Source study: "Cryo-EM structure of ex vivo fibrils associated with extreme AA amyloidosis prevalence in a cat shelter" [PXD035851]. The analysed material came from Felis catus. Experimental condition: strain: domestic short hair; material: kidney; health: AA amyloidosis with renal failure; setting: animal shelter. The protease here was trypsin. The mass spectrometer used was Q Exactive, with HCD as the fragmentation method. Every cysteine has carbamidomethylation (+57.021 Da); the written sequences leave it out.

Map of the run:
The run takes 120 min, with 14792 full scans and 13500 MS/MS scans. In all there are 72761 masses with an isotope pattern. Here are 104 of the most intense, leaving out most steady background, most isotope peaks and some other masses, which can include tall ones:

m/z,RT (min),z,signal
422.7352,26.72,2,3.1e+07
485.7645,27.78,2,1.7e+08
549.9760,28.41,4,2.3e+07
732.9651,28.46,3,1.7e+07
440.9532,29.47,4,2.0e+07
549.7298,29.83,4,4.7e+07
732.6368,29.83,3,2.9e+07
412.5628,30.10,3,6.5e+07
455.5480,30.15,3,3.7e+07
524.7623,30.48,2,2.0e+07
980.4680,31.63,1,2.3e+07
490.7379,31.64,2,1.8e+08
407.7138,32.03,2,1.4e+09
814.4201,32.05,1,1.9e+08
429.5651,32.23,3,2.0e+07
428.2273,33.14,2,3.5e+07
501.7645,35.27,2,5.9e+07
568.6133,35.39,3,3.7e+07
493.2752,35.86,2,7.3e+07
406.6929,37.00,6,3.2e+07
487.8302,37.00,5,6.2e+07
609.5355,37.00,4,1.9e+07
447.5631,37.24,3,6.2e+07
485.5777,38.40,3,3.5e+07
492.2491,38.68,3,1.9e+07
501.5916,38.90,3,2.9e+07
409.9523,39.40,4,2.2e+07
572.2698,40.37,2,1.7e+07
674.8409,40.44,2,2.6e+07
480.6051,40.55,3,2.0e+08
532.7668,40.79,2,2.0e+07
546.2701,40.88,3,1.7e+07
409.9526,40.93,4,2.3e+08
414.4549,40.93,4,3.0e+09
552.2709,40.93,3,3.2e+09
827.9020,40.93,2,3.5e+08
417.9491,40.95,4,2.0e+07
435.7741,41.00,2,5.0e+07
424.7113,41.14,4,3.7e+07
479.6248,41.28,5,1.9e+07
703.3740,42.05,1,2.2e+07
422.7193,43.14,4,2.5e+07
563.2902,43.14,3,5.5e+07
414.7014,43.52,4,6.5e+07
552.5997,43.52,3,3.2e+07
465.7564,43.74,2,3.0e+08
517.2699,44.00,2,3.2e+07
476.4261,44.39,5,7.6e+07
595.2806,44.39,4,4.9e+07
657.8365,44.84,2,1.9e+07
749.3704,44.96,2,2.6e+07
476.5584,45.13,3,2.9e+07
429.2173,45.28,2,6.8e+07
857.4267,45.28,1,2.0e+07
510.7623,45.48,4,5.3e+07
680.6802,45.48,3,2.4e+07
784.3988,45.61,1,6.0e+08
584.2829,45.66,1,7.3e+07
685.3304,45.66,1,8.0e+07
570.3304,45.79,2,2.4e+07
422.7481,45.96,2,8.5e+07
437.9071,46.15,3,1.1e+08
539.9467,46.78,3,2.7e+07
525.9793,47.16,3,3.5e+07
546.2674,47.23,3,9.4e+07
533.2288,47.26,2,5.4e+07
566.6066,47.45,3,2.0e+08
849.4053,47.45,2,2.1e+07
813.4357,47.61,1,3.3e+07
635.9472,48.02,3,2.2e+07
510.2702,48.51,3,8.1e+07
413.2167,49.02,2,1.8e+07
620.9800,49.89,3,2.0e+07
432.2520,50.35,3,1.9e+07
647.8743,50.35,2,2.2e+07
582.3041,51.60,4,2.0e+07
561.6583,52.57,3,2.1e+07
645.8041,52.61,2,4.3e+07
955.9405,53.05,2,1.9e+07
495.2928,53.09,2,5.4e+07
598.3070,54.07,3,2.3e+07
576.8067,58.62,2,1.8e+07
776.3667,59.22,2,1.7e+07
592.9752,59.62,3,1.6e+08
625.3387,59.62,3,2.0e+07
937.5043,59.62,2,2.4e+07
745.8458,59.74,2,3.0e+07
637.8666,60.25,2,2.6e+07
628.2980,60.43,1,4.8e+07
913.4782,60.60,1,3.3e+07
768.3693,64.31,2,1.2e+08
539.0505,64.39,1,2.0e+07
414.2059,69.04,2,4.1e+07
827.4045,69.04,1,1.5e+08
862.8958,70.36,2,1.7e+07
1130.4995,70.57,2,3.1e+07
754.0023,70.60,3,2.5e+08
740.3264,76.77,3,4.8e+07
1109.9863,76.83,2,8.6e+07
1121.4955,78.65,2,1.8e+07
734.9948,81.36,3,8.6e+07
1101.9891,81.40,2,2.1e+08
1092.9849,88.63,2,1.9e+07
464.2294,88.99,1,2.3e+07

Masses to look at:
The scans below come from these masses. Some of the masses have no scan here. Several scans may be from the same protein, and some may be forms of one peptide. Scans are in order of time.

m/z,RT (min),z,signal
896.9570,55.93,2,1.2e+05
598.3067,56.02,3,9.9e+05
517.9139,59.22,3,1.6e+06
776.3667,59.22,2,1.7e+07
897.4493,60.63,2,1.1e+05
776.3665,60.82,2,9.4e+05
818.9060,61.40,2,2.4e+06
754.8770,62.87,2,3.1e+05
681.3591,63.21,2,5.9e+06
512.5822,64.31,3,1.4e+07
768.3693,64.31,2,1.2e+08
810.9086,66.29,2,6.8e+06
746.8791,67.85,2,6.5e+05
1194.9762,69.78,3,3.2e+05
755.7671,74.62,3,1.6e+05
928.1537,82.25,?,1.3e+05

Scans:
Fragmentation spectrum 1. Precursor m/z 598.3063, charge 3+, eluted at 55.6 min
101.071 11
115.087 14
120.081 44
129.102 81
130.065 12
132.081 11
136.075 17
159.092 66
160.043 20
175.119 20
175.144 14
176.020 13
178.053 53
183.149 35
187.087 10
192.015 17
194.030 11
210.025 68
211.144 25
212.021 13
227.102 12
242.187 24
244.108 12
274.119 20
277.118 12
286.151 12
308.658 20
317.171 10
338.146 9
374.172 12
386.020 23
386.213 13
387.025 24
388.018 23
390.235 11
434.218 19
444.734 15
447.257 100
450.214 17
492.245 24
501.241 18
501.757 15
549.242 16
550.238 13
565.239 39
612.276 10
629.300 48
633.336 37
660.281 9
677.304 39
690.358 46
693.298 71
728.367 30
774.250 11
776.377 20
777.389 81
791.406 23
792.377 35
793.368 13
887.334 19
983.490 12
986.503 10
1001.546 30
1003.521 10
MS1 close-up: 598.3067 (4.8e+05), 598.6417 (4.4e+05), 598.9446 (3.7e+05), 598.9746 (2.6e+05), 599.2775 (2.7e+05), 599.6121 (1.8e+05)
Fragment ions: 175.12 -> y1, 450.21 -> y3, 565.24 -> y4, 693.30 -> y5, 792.38 -> y6, 501.76 -> y8++, 776.38 -> y12++, 242.19 -> b2, 791.41 -> b6, 444.73 -> b7++, 1001.55 -> b8, 286.15 -> y2-NH3, 386.21 -> y3-CH4SO, 501.24 -> y4-CH4SO, 274.12 -> y4-H2O++, 629.30 -> y5-CH4SO, 338.15 -> y5-H2O++, 728.37 -> y6-CH4SO, 374.17 -> int FEP, 101.07 -> Imm-Q, 120.08 -> Imm-F, 159.09 -> Imm-W
Best match: LKSWFEPLVQDM[+15.9949]QR, probability 0.99
Protein: Apolipoprotein E (NOP53, A0ABI7Y791)

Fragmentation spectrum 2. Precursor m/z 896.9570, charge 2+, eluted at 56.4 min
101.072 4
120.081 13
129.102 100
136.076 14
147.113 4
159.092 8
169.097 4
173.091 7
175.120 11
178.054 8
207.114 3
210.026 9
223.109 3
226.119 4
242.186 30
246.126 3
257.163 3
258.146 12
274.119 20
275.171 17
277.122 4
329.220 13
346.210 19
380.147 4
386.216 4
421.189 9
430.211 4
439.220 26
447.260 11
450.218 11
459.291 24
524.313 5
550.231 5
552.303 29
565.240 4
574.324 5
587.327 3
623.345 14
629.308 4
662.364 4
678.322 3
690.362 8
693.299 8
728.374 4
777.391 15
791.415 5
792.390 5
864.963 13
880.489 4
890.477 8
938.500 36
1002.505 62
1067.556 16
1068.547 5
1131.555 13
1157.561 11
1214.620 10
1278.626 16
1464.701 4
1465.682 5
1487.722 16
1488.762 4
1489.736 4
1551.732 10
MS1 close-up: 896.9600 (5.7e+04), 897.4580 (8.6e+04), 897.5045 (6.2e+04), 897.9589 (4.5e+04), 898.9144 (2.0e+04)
The same neutral mass as scan 1, in a different charge state. The peaks in common include that scan's b2, b6, y1, y3, y4 and y5.
Fragment ions: 175.12 -> y1, 450.22 -> y3, 565.24 -> y4, 693.30 -> y5, 1002.51 -> y8, 1131.56 -> y9, 1278.63 -> y10, 1464.70 -> y11, 1551.73 -> y12, 242.19 -> b2, 329.22 -> b3, 662.36 -> b5, 791.42 -> b6, 386.22 -> y3-CH4SO, 728.37 -> y6-CH4SO, 1067.56 -> y9-CH4SO, 1214.62 -> y10-CH4SO, 864.96 -> precursor-CH4SO++, 421.19 -> int SWF, 550.23 -> int SWFE, 101.07 -> Imm-Q, 120.08 -> Imm-F, 159.09 -> Imm-W
Best match: LKSWFEPLVQDM[+15.9949]QR, probability 0.99
Protein: Apolipoprotein E (NOP53, A0ABI7Y791)

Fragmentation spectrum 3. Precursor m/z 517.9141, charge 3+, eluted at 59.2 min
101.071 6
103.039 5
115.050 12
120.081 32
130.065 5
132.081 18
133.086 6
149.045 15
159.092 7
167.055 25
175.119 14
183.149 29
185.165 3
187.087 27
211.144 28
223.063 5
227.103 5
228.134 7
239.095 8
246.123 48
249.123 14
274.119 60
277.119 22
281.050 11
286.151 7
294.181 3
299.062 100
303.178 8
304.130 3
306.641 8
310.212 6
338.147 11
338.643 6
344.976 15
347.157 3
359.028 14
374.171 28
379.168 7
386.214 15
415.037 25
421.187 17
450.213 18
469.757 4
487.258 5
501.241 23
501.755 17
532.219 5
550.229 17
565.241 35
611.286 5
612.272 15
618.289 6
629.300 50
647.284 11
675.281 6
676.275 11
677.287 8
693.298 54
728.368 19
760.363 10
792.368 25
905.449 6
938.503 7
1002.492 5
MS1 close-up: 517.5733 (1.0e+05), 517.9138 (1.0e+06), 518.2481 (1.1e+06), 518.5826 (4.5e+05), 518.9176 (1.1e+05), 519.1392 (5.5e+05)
Against scan 1, this peptide measures about 241.18 Da lighter. The peaks in common include that scan's y1, y3, y4, y5, y6 and y8++. Shifted by that mass: that scan's b6 to 550.23 (b4 here), b8 to 760.36 (b6 here).
Fragment ions: 175.12 -> y1, 303.18 -> y2, 450.21 -> y3, 565.24 -> y4, 693.30 -> y5, 347.16 -> y5++, 792.37 -> y6, 905.45 -> y7, 501.76 -> y8++, 274.12 -> b2, 421.19 -> b3, 550.23 -> b4, 647.28 -> b5, 760.36 -> b6, 286.15 -> y2-NH3, 386.21 -> y3-CH4SO, 501.24 -> y4-CH4SO, 629.30 -> y5-CH4SO, 675.28 -> y5-H2O, 676.28 -> y5-NH3, 338.15 -> y5-H2O++, 338.64 -> y5-NH3++, 728.37 -> y6-CH4SO, 938.50 -> y8-CH4SO, 469.76 -> y8-CH4SO++, 532.22 -> b4-H2O, 246.12 -> a2, 183.15 -> int PL-CO, 211.14 -> int PL, 227.10 -> int EP, 228.13 -> int VQ, 249.12 -> int FE-CO, 277.12 -> int FE, 310.21 -> int PLV, 374.17 -> int FEP, 487.26 -> int FEPL, 101.07 -> Imm-Q, 120.08 -> Imm-F, 159.09 -> Imm-W
Best match: SWFEPLVQDM[+15.9949]QR, probability 0.99
Protein: Apolipoprotein E (NOP53, A0ABI7Y791)

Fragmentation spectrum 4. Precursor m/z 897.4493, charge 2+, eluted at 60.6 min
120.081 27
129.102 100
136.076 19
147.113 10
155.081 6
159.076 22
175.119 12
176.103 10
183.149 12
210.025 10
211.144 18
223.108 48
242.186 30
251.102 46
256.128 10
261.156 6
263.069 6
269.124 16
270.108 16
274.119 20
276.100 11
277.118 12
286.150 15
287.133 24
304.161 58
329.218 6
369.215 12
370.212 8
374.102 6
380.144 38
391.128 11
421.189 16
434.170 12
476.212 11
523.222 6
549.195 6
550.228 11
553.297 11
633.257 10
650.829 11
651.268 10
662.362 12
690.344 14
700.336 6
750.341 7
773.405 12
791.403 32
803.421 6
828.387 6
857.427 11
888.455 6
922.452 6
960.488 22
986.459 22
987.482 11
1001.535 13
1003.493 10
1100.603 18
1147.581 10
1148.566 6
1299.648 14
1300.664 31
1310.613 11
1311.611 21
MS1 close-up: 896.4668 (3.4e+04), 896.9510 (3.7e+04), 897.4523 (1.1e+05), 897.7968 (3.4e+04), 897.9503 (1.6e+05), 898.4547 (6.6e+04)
Against scan 2, the neutral mass is about 0.98 Da heavier. Shared peaks include that scan's b2, b3, b5 and b6. Moved by the same mass: that scan's y1 to 176.10, y8 to 1003.49.
Fragment ions: 176.10 -> y1, 304.16 -> y2, 1003.49 -> y8, 242.19 -> b2, 329.22 -> b3, 662.36 -> b5, 791.40 -> b6, 888.46 -> b7, 1001.54 -> b8, 1100.60 -> b9, 159.08 -> y1-NH3, 286.15 -> y2-H2O, 287.13 -> y2-NH3, 434.17 -> y3-NH3, 549.20 -> y4-NH3, 986.46 -> y8-NH3, 773.41 -> b6-H2O, 391.13 -> int QDM[+15.9949], 421.19 -> int SWF, 550.23 -> int SWFE, 553.30 -> int PLVQD, 700.34 -> int PLVQDM[+15.9949], 120.08 -> Imm-F
Best match: LKSWFEPLVQDM[+15.9949]QR[+0.9840], probability 0.99
Protein: Apolipoprotein E (NOP53, A0ABI7Y791)

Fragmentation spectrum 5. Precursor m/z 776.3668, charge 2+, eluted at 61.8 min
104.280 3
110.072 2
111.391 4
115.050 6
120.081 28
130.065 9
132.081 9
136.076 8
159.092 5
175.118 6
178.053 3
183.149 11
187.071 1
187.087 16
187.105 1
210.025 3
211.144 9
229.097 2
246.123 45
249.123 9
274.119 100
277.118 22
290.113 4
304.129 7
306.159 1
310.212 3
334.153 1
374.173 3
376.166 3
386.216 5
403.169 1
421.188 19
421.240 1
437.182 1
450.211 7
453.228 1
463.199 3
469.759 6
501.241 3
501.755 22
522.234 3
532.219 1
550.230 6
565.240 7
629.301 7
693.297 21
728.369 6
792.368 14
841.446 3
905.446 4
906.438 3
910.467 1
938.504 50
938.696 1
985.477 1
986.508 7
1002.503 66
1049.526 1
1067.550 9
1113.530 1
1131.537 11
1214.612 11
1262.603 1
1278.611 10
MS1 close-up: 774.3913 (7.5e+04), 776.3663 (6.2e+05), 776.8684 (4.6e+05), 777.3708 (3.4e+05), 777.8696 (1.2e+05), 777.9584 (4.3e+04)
Same neutral mass as scan 3, at another charge, but 3 min later. The peaks in common include scan 3's b4, y1, y3, y4, y5, y6, y7 and y8++.
Fragment ions: 175.12 -> y1, 450.21 -> y3, 565.24 -> y4, 693.30 -> y5, 792.37 -> y6, 905.45 -> y7, 453.23 -> y7++, 1002.50 -> y8, 501.76 -> y8++, 1131.54 -> y9, 1278.61 -> y10, 274.12 -> b2, 421.19 -> b3, 550.23 -> b4, 386.22 -> y3-CH4SO, 501.24 -> y4-CH4SO, 629.30 -> y5-CH4SO, 728.37 -> y6-CH4SO, 841.45 -> y7-CH4SO, 938.50 -> y8-CH4SO, 985.48 -> y8-NH3, 469.76 -> y8-CH4SO++, 1067.55 -> y9-CH4SO, 1113.53 -> y9-H2O, 1214.61 -> y10-CH4SO, 532.22 -> b4-H2O, 246.12 -> a2, 522.23 -> a4, 183.15 -> int PL-CO, 211.14 -> int PL, 249.12 -> int FE-CO, 277.12 -> int FE, 306.16 -> int WF-CO, 310.21 -> int PLV, 334.15 -> int WF, 374.17 -> int FEP, 463.20 -> int WFE, 120.08 -> Imm-F, 159.09 -> Imm-W
Best match: SWFEPLVQDM[+15.9949]QR, probability 0.99
Protein: Apolipoprotein E (NOP53, A0ABI7Y791)

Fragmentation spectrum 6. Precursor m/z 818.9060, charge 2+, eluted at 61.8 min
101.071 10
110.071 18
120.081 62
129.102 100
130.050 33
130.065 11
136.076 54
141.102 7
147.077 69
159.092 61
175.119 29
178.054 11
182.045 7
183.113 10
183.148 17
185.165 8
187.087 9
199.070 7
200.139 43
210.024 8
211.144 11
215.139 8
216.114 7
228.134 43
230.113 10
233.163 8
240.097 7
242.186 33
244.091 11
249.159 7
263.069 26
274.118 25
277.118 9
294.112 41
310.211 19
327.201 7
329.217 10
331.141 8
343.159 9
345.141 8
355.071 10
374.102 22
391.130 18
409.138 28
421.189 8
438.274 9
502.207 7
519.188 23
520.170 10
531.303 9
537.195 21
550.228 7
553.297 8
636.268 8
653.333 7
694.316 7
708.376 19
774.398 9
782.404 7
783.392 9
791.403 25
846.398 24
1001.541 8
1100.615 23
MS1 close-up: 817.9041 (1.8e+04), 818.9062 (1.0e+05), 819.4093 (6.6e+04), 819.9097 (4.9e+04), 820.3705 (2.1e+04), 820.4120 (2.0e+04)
Compared with scan 1, the neutral mass is about 156.10 Da lighter. The peaks in common include that scan's b2, b6 and b8. Shifted by that mass: scan 1's y3 to 294.11 (y2 here), y4 to 409.14 (y3 here), y5 to 537.20 (y4 here), y6 to 636.27 (y5 here).
Fragment ions: 147.08 -> y1, 294.11 -> y2, 409.14 -> y3, 537.20 -> y4, 636.27 -> y5, 846.40 -> y7, 242.19 -> b2, 329.22 -> b3, 791.40 -> b6, 1001.54 -> b8, 1100.62 -> b9, 130.05 -> y1-NH3, 230.11 -> y2-CH4SO, 345.14 -> y3-CH4SO, 391.13 -> y3-H2O, 519.19 -> y4-H2O, 520.17 -> y4-NH3, 782.40 -> y7-CH4SO, 183.15 -> int PL-CO, 200.14 -> int VQ-CO, 211.14 -> int PL, 228.13 -> int VQ, 244.09 -> int QD, 263.07 -> int DM[+15.9949], 274.12 -> int SW, 277.12 -> int FE, 310.21 -> int PLV, 343.16 -> int VQD, 421.19 -> int SWF, 550.23 -> int SWFE, 553.30 -> int PLVQD, 101.07 -> Imm-Q, 120.08 -> Imm-F, 159.09 -> Imm-W
Best match: LKSWFEPLVQDM[+15.9949]Q, probability 0.99
Protein: Apolipoprotein E (NOP53, A0ABI7Y791)

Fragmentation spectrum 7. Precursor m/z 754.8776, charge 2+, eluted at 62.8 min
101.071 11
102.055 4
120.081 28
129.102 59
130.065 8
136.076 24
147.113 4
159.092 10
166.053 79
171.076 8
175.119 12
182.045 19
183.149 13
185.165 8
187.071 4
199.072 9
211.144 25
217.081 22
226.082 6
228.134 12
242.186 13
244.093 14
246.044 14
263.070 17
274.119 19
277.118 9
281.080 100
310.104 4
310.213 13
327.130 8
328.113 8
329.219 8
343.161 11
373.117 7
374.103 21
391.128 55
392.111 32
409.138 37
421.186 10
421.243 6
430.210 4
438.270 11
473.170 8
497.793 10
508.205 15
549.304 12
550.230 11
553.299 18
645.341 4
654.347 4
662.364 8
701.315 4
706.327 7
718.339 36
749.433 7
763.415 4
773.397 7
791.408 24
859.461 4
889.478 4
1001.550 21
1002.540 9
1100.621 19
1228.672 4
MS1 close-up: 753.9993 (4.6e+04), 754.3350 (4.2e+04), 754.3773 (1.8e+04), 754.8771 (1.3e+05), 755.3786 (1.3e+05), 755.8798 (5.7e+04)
Compared with scan 6, the neutral mass is about 128.06 Da lighter. Shared peaks include scan 6's b2, b3, b6, b8 and b9. Moved by the same mass: that scan's y2 to 166.05 (y1 here), y3 to 281.08 (y2 here), y4 to 409.14 (y3 here), y5 to 508.21 (y4 here), y7 to 718.34 (y6 here).
Fragment ions: 166.05 -> y1, 281.08 -> y2, 409.14 -> y3, 508.21 -> y4, 718.34 -> y6, 242.19 -> b2, 329.22 -> b3, 662.36 -> b5, 791.41 -> b6, 1001.55 -> b8, 1100.62 -> b9, 1228.67 -> b10, 217.08 -> y2-CH4SO, 263.07 -> y2-H2O, 391.13 -> y3-H2O, 392.11 -> y3-NH3, 654.35 -> y6-CH4SO, 701.32 -> y6-NH3, 645.34 -> b5-NH3, 773.40 -> b6-H2O, 763.42 -> a6, 183.15 -> int PL-CO, 211.14 -> int PL, 228.13 -> int VQ, 244.09 -> int QD, 274.12 -> int SW, 277.12 -> int FE, 310.21 -> int PLV, 343.16 -> int VQD, 421.19 -> int SWF, 438.27 -> int PLVQ, 550.23 -> int SWFE, 553.30 -> int PLVQD, 101.07 -> Imm-Q, 102.06 -> Imm-E, 120.08 -> Imm-F, 159.09 -> Imm-W
Best match: LKSWFEPLVQDM[+15.9949], probability 0.99
Protein: Apolipoprotein E (NOP53, A0ABI7Y791)

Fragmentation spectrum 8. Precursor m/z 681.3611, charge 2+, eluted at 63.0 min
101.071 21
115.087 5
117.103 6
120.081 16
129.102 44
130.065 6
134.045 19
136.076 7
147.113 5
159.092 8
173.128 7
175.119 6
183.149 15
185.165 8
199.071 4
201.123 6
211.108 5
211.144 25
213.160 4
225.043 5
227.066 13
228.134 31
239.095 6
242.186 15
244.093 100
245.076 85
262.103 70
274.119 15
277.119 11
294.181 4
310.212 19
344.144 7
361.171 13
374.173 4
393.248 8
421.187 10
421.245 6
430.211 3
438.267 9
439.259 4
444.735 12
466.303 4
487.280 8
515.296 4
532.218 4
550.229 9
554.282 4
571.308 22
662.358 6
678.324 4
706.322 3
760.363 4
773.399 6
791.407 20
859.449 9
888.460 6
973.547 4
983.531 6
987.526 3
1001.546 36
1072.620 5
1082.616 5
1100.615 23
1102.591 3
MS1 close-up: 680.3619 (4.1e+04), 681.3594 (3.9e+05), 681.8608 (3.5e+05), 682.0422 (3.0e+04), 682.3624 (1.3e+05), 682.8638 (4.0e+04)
Compared with scan 7, the neutral mass is about 147.03 Da lighter. The peaks in common include that scan's b2, b6, b8 and b9. Shifted by that mass: that scan's y2 to 134.05 (y1 here), y3 to 262.10 (y2 here), y4 to 361.17 (y3 here), y6 to 571.31 (y5 here).
Fragment ions: 134.05 -> y1, 262.10 -> y2, 361.17 -> y3, 571.31 -> y5, 242.19 -> b2, 515.30 -> b4, 791.41 -> b6, 888.46 -> b7, 444.74 -> b7++, 1001.55 -> b8, 1100.62 -> b9, 244.09 -> y2-H2O, 245.08 -> y2-NH3, 344.14 -> y3-NH3, 554.28 -> y5-NH3, 773.40 -> b6-H2O, 983.53 -> b8-H2O, 973.55 -> a8, 1072.62 -> a9, 183.15 -> int PL-CO, 185.17 -> int LV-CO, 211.14 -> int PL, 213.16 -> int LV, 228.13 -> int VQ, 274.12 -> int SW, 277.12 -> int FE, 310.21 -> int PLV, 374.17 -> int FEP, 421.19 -> int SWF, 550.23 -> int SWFE, 101.07 -> Imm-Q, 120.08 -> Imm-F, 159.09 -> Imm-W
Best match: LKSWFEPLVQD, probability 0.99
Protein: Apolipoprotein E (NOP53, A0ABI7Y791)

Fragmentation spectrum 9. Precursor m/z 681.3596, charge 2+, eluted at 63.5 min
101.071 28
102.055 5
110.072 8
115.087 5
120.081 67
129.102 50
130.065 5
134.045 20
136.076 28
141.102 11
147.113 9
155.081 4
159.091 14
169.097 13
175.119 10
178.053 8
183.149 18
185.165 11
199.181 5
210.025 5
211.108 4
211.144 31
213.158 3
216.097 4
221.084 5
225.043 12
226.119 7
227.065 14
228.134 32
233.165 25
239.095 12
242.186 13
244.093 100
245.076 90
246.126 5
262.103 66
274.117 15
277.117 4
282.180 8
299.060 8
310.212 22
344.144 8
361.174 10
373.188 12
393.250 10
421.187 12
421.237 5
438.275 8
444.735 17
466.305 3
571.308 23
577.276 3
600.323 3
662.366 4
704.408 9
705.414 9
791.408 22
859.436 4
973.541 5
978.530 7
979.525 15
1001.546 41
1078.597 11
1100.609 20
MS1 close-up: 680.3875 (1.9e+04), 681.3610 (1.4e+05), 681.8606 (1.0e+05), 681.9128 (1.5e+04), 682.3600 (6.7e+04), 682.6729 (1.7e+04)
Same precursor as scan 8. Recurring here: that scan's b6, b7++, b8, b9, y1, y2, y3 and y5.
Fragment ions: 134.05 -> y1, 262.10 -> y2, 361.17 -> y3, 571.31 -> y5, 242.19 -> b2, 662.37 -> b5, 791.41 -> b6, 444.74 -> b7++, 1001.55 -> b8, 1100.61 -> b9, 244.09 -> y2-H2O, 245.08 -> y2-NH3, 344.14 -> y3-NH3, 183.15 -> int PL-CO, 185.17 -> int LV-CO, 211.14 -> int PL, 213.16 -> int LV, 228.13 -> int VQ, 246.13 -> int SW-CO, 274.12 -> int SW, 277.12 -> int FE, 310.21 -> int PLV, 421.19 -> int SWF, 101.07 -> Imm-Q, 102.06 -> Imm-E, 120.08 -> Imm-F, 159.09 -> Imm-W
Best match: LKSWFEPLVQD, probability 0.99
Protein: Apolipoprotein E (NOP53, A0ABI7Y791)

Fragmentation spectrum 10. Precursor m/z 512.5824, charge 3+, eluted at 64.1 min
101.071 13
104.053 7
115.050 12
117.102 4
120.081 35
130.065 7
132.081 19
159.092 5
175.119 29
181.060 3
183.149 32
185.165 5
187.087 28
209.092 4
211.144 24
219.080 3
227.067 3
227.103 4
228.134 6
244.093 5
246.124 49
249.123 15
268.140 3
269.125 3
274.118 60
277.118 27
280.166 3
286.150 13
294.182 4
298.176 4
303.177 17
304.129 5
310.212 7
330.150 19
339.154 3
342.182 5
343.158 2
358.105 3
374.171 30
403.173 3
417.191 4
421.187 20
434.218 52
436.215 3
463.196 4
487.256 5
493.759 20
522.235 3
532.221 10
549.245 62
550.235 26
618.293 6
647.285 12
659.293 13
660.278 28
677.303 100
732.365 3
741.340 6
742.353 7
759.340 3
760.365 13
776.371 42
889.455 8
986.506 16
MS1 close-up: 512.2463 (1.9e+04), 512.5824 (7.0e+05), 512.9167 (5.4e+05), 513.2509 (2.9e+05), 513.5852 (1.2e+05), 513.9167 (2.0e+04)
Against scan 5, this peptide measures about 15.99 Da lighter. The peaks in common include scan 5's b2, b3, b4 and y1. Moved by the same mass: that scan's y3 to 434.22, y4 to 549.25, y5 to 677.30, y6 to 776.37, y7 to 889.46.
Fragment ions: 175.12 -> y1, 303.18 -> y2, 434.22 -> y3, 549.25 -> y4, 677.30 -> y5, 339.15 -> y5++, 776.37 -> y6, 889.46 -> y7, 986.51 -> y8, 493.76 -> y8++, 274.12 -> b2, 421.19 -> b3, 550.24 -> b4, 647.29 -> b5, 760.37 -> b6, 286.15 -> y2-NH3, 417.19 -> y3-NH3, 659.29 -> y5-H2O, 660.28 -> y5-NH3, 330.15 -> y5-H2O++, 759.34 -> y6-NH3, 403.17 -> b3-H2O, 532.22 -> b4-H2O, 742.35 -> b6-H2O, 246.12 -> a2, 522.24 -> a4, 183.15 -> int PL-CO, 209.09 -> int EP-H2O, 211.14 -> int PL, 227.10 -> int EP, 228.13 -> int VQ, 244.09 -> int QD, 249.12 -> int FE-CO, 277.12 -> int FE, 310.21 -> int PLV, 343.16 -> int VQD, 374.17 -> int FEP, 463.20 -> int WFE, 487.26 -> int FEPL, 101.07 -> Imm-Q, 104.05 -> Imm-M, 120.08 -> Imm-F, 159.09 -> Imm-W
Best match: SWFEPLVQDMQR, probability 0.99
Protein: Apolipoprotein E (NOP53, A0ABI7Y791)

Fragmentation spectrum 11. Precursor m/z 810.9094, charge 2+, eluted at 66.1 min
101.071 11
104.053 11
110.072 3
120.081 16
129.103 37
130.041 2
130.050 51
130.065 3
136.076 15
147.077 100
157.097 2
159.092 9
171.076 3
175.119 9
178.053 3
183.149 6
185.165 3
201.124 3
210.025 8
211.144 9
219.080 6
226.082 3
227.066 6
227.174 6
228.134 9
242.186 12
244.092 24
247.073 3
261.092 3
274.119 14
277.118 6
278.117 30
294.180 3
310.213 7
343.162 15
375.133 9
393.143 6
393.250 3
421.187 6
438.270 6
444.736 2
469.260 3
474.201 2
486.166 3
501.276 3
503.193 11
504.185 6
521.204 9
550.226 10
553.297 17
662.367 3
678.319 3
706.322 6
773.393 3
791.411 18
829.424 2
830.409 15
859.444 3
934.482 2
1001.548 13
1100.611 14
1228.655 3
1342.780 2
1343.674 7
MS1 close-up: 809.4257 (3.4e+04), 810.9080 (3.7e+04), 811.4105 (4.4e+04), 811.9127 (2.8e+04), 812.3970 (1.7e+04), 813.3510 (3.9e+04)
Compared with scan 6, the neutral mass is about 15.99 Da lighter. Shared peaks include scan 6's b2, b6, b8, b9 and y1. Moved by the same mass: that scan's y2 to 278.12, y3 to 393.14, y4 to 521.20, y7 to 830.41.
Fragment ions: 147.08 -> y1, 278.12 -> y2, 393.14 -> y3, 521.20 -> y4, 830.41 -> y7, 242.19 -> b2, 662.37 -> b5, 791.41 -> b6, 444.74 -> b7++, 1001.55 -> b8, 501.28 -> b8++, 1100.61 -> b9, 1228.66 -> b10, 130.05 -> y1-NH3, 261.09 -> y2-NH3, 375.13 -> y3-H2O, 503.19 -> y4-H2O, 504.19 -> y4-NH3, 773.39 -> b6-H2O, 183.15 -> int PL-CO, 211.14 -> int PL, 219.08 -> int DM-CO, 228.13 -> int VQ, 244.09 -> int QD, 247.07 -> int DM, 274.12 -> int SW, 277.12 -> int FE, 310.21 -> int PLV, 343.16 -> int VQD, 421.19 -> int SWF, 438.27 -> int PLVQ, 474.20 -> int VQDM, 550.23 -> int SWFE, 553.30 -> int PLVQD, 101.07 -> Imm-Q, 104.05 -> Imm-M, 120.08 -> Imm-F, 159.09 -> Imm-W
Best match: LKSWFEPLVQDMQ, probability 0.99
Protein: Apolipoprotein E (NOP53, A0ABI7Y791)

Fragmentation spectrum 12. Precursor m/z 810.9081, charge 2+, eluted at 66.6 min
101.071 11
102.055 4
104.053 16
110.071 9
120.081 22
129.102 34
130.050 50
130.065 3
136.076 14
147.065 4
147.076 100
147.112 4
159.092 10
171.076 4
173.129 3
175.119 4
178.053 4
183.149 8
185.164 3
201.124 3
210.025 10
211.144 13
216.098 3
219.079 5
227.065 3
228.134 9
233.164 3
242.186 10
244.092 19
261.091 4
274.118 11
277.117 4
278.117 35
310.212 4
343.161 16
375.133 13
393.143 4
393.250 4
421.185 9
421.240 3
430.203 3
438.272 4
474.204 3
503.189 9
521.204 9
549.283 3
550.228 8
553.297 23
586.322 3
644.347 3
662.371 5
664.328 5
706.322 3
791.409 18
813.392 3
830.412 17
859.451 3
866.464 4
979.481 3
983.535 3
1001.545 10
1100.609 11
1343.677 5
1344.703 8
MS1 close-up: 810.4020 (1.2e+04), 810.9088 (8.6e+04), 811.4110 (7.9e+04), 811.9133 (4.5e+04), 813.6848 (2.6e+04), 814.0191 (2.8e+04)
Same precursor as scan 11. Shared peaks include that scan's b6, b8, b9, y1, y2, y3, y4 and y7.
Fragment ions: 147.08 -> y1, 278.12 -> y2, 393.14 -> y3, 521.20 -> y4, 830.41 -> y7, 242.19 -> b2, 662.37 -> b5, 791.41 -> b6, 1001.55 -> b8, 1100.61 -> b9, 130.05 -> y1-NH3, 261.09 -> y2-NH3, 375.13 -> y3-H2O, 503.19 -> y4-H2O, 983.54 -> b8-H2O, 183.15 -> int PL-CO, 211.14 -> int PL, 216.10 -> int QD-CO, 228.13 -> int VQ, 244.09 -> int QD, 274.12 -> int SW, 277.12 -> int FE, 310.21 -> int PLV, 343.16 -> int VQD, 421.19 -> int SWF, 438.27 -> int PLVQ, 474.20 -> int VQDM, 549.28 -> int KSWF, 550.23 -> int SWFE, 553.30 -> int PLVQD, 101.07 -> Imm-Q, 102.06 -> Imm-E, 104.05 -> Imm-M, 120.08 -> Imm-F, 159.09 -> Imm-W
Best match: LKSWFEPLVQDMQ, probability 0.99
Protein: Apolipoprotein E (NOP53, A0ABI7Y791)

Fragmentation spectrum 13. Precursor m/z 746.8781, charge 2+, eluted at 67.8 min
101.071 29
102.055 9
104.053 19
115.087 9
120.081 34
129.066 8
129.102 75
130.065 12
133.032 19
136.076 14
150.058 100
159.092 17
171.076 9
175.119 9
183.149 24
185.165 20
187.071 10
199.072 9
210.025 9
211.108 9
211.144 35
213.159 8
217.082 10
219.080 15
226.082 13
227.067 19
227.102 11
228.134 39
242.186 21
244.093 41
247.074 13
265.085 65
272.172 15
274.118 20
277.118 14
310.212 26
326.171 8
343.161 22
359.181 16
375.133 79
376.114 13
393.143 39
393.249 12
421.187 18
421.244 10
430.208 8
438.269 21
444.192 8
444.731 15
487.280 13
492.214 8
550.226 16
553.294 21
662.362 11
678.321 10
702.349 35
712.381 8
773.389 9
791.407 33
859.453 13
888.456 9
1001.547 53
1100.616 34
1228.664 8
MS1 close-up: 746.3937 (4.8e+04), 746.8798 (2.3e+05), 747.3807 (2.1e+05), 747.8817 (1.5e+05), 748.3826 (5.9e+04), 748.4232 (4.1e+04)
Against scan 7, the neutral mass is about 16.00 Da lighter. Recurring here: scan 7's b2, b5, b6, b8, b9 and b10. Moved by the same mass: scan 7's y1 to 150.06, y2 to 265.09, y3 to 393.14, y4 to 492.21, y6 to 702.35.
Fragment ions: 150.06 -> y1, 265.09 -> y2, 393.14 -> y3, 492.21 -> y4, 702.35 -> y6, 242.19 -> b2, 662.36 -> b5, 791.41 -> b6, 888.46 -> b7, 444.73 -> b7++, 1001.55 -> b8, 1100.62 -> b9, 1228.66 -> b10, 247.07 -> y2-H2O, 375.13 -> y3-H2O, 376.11 -> y3-NH3, 773.39 -> b6-H2O, 183.15 -> int PL-CO, 185.17 -> int LV-CO, 211.14 -> int PL, 213.16 -> int LV, 227.10 -> int EP, 228.13 -> int VQ, 244.09 -> int QD, 274.12 -> int SW, 277.12 -> int FE, 310.21 -> int PLV, 343.16 -> int VQD, 421.19 -> int SWF, 438.27 -> int PLVQ, 550.23 -> int SWFE, 553.29 -> int PLVQD, 101.07 -> Imm-Q, 102.06 -> Imm-E, 104.05 -> Imm-M, 120.08 -> Imm-F, 159.09 -> Imm-W
Best match: LKSWFEPLVQDM, probability 0.99
Protein: Apolipoprotein E (NOP53, A0ABI7Y791)

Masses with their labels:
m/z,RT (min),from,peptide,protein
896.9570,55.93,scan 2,LKSWFEPLVQDM[+15.9949]QR,NOP53
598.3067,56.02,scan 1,LKSWFEPLVQDM[+15.9949]QR,NOP53
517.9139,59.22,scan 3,SWFEPLVQDM[+15.9949]QR,NOP53
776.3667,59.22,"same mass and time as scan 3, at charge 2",SWFEPLVQDM[+15.9949]QR,NOP53
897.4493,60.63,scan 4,LKSWFEPLVQDM[+15.9949]QR[+0.9840],NOP53
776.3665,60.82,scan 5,SWFEPLVQDM[+15.9949]QR,NOP53
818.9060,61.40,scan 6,LKSWFEPLVQDM[+15.9949]Q,NOP53
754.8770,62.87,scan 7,LKSWFEPLVQDM[+15.9949],NOP53
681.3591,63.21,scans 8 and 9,LKSWFEPLVQD,NOP53
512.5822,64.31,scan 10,SWFEPLVQDMQR,NOP53
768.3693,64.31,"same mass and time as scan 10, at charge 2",SWFEPLVQDMQR,NOP53
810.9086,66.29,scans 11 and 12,LKSWFEPLVQDMQ,NOP53
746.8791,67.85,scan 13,LKSWFEPLVQDM,NOP53
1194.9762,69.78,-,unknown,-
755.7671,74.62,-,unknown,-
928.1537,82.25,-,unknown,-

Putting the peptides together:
- Scans 1, 2, 3, 4, 5, 6, 7, 8, 9, 10, 11, 12 and 13: 5 peptides of Apolipoprotein E (NOP53, A0ABI7Y791). These scans cover residues 255-268 of its 293 residues.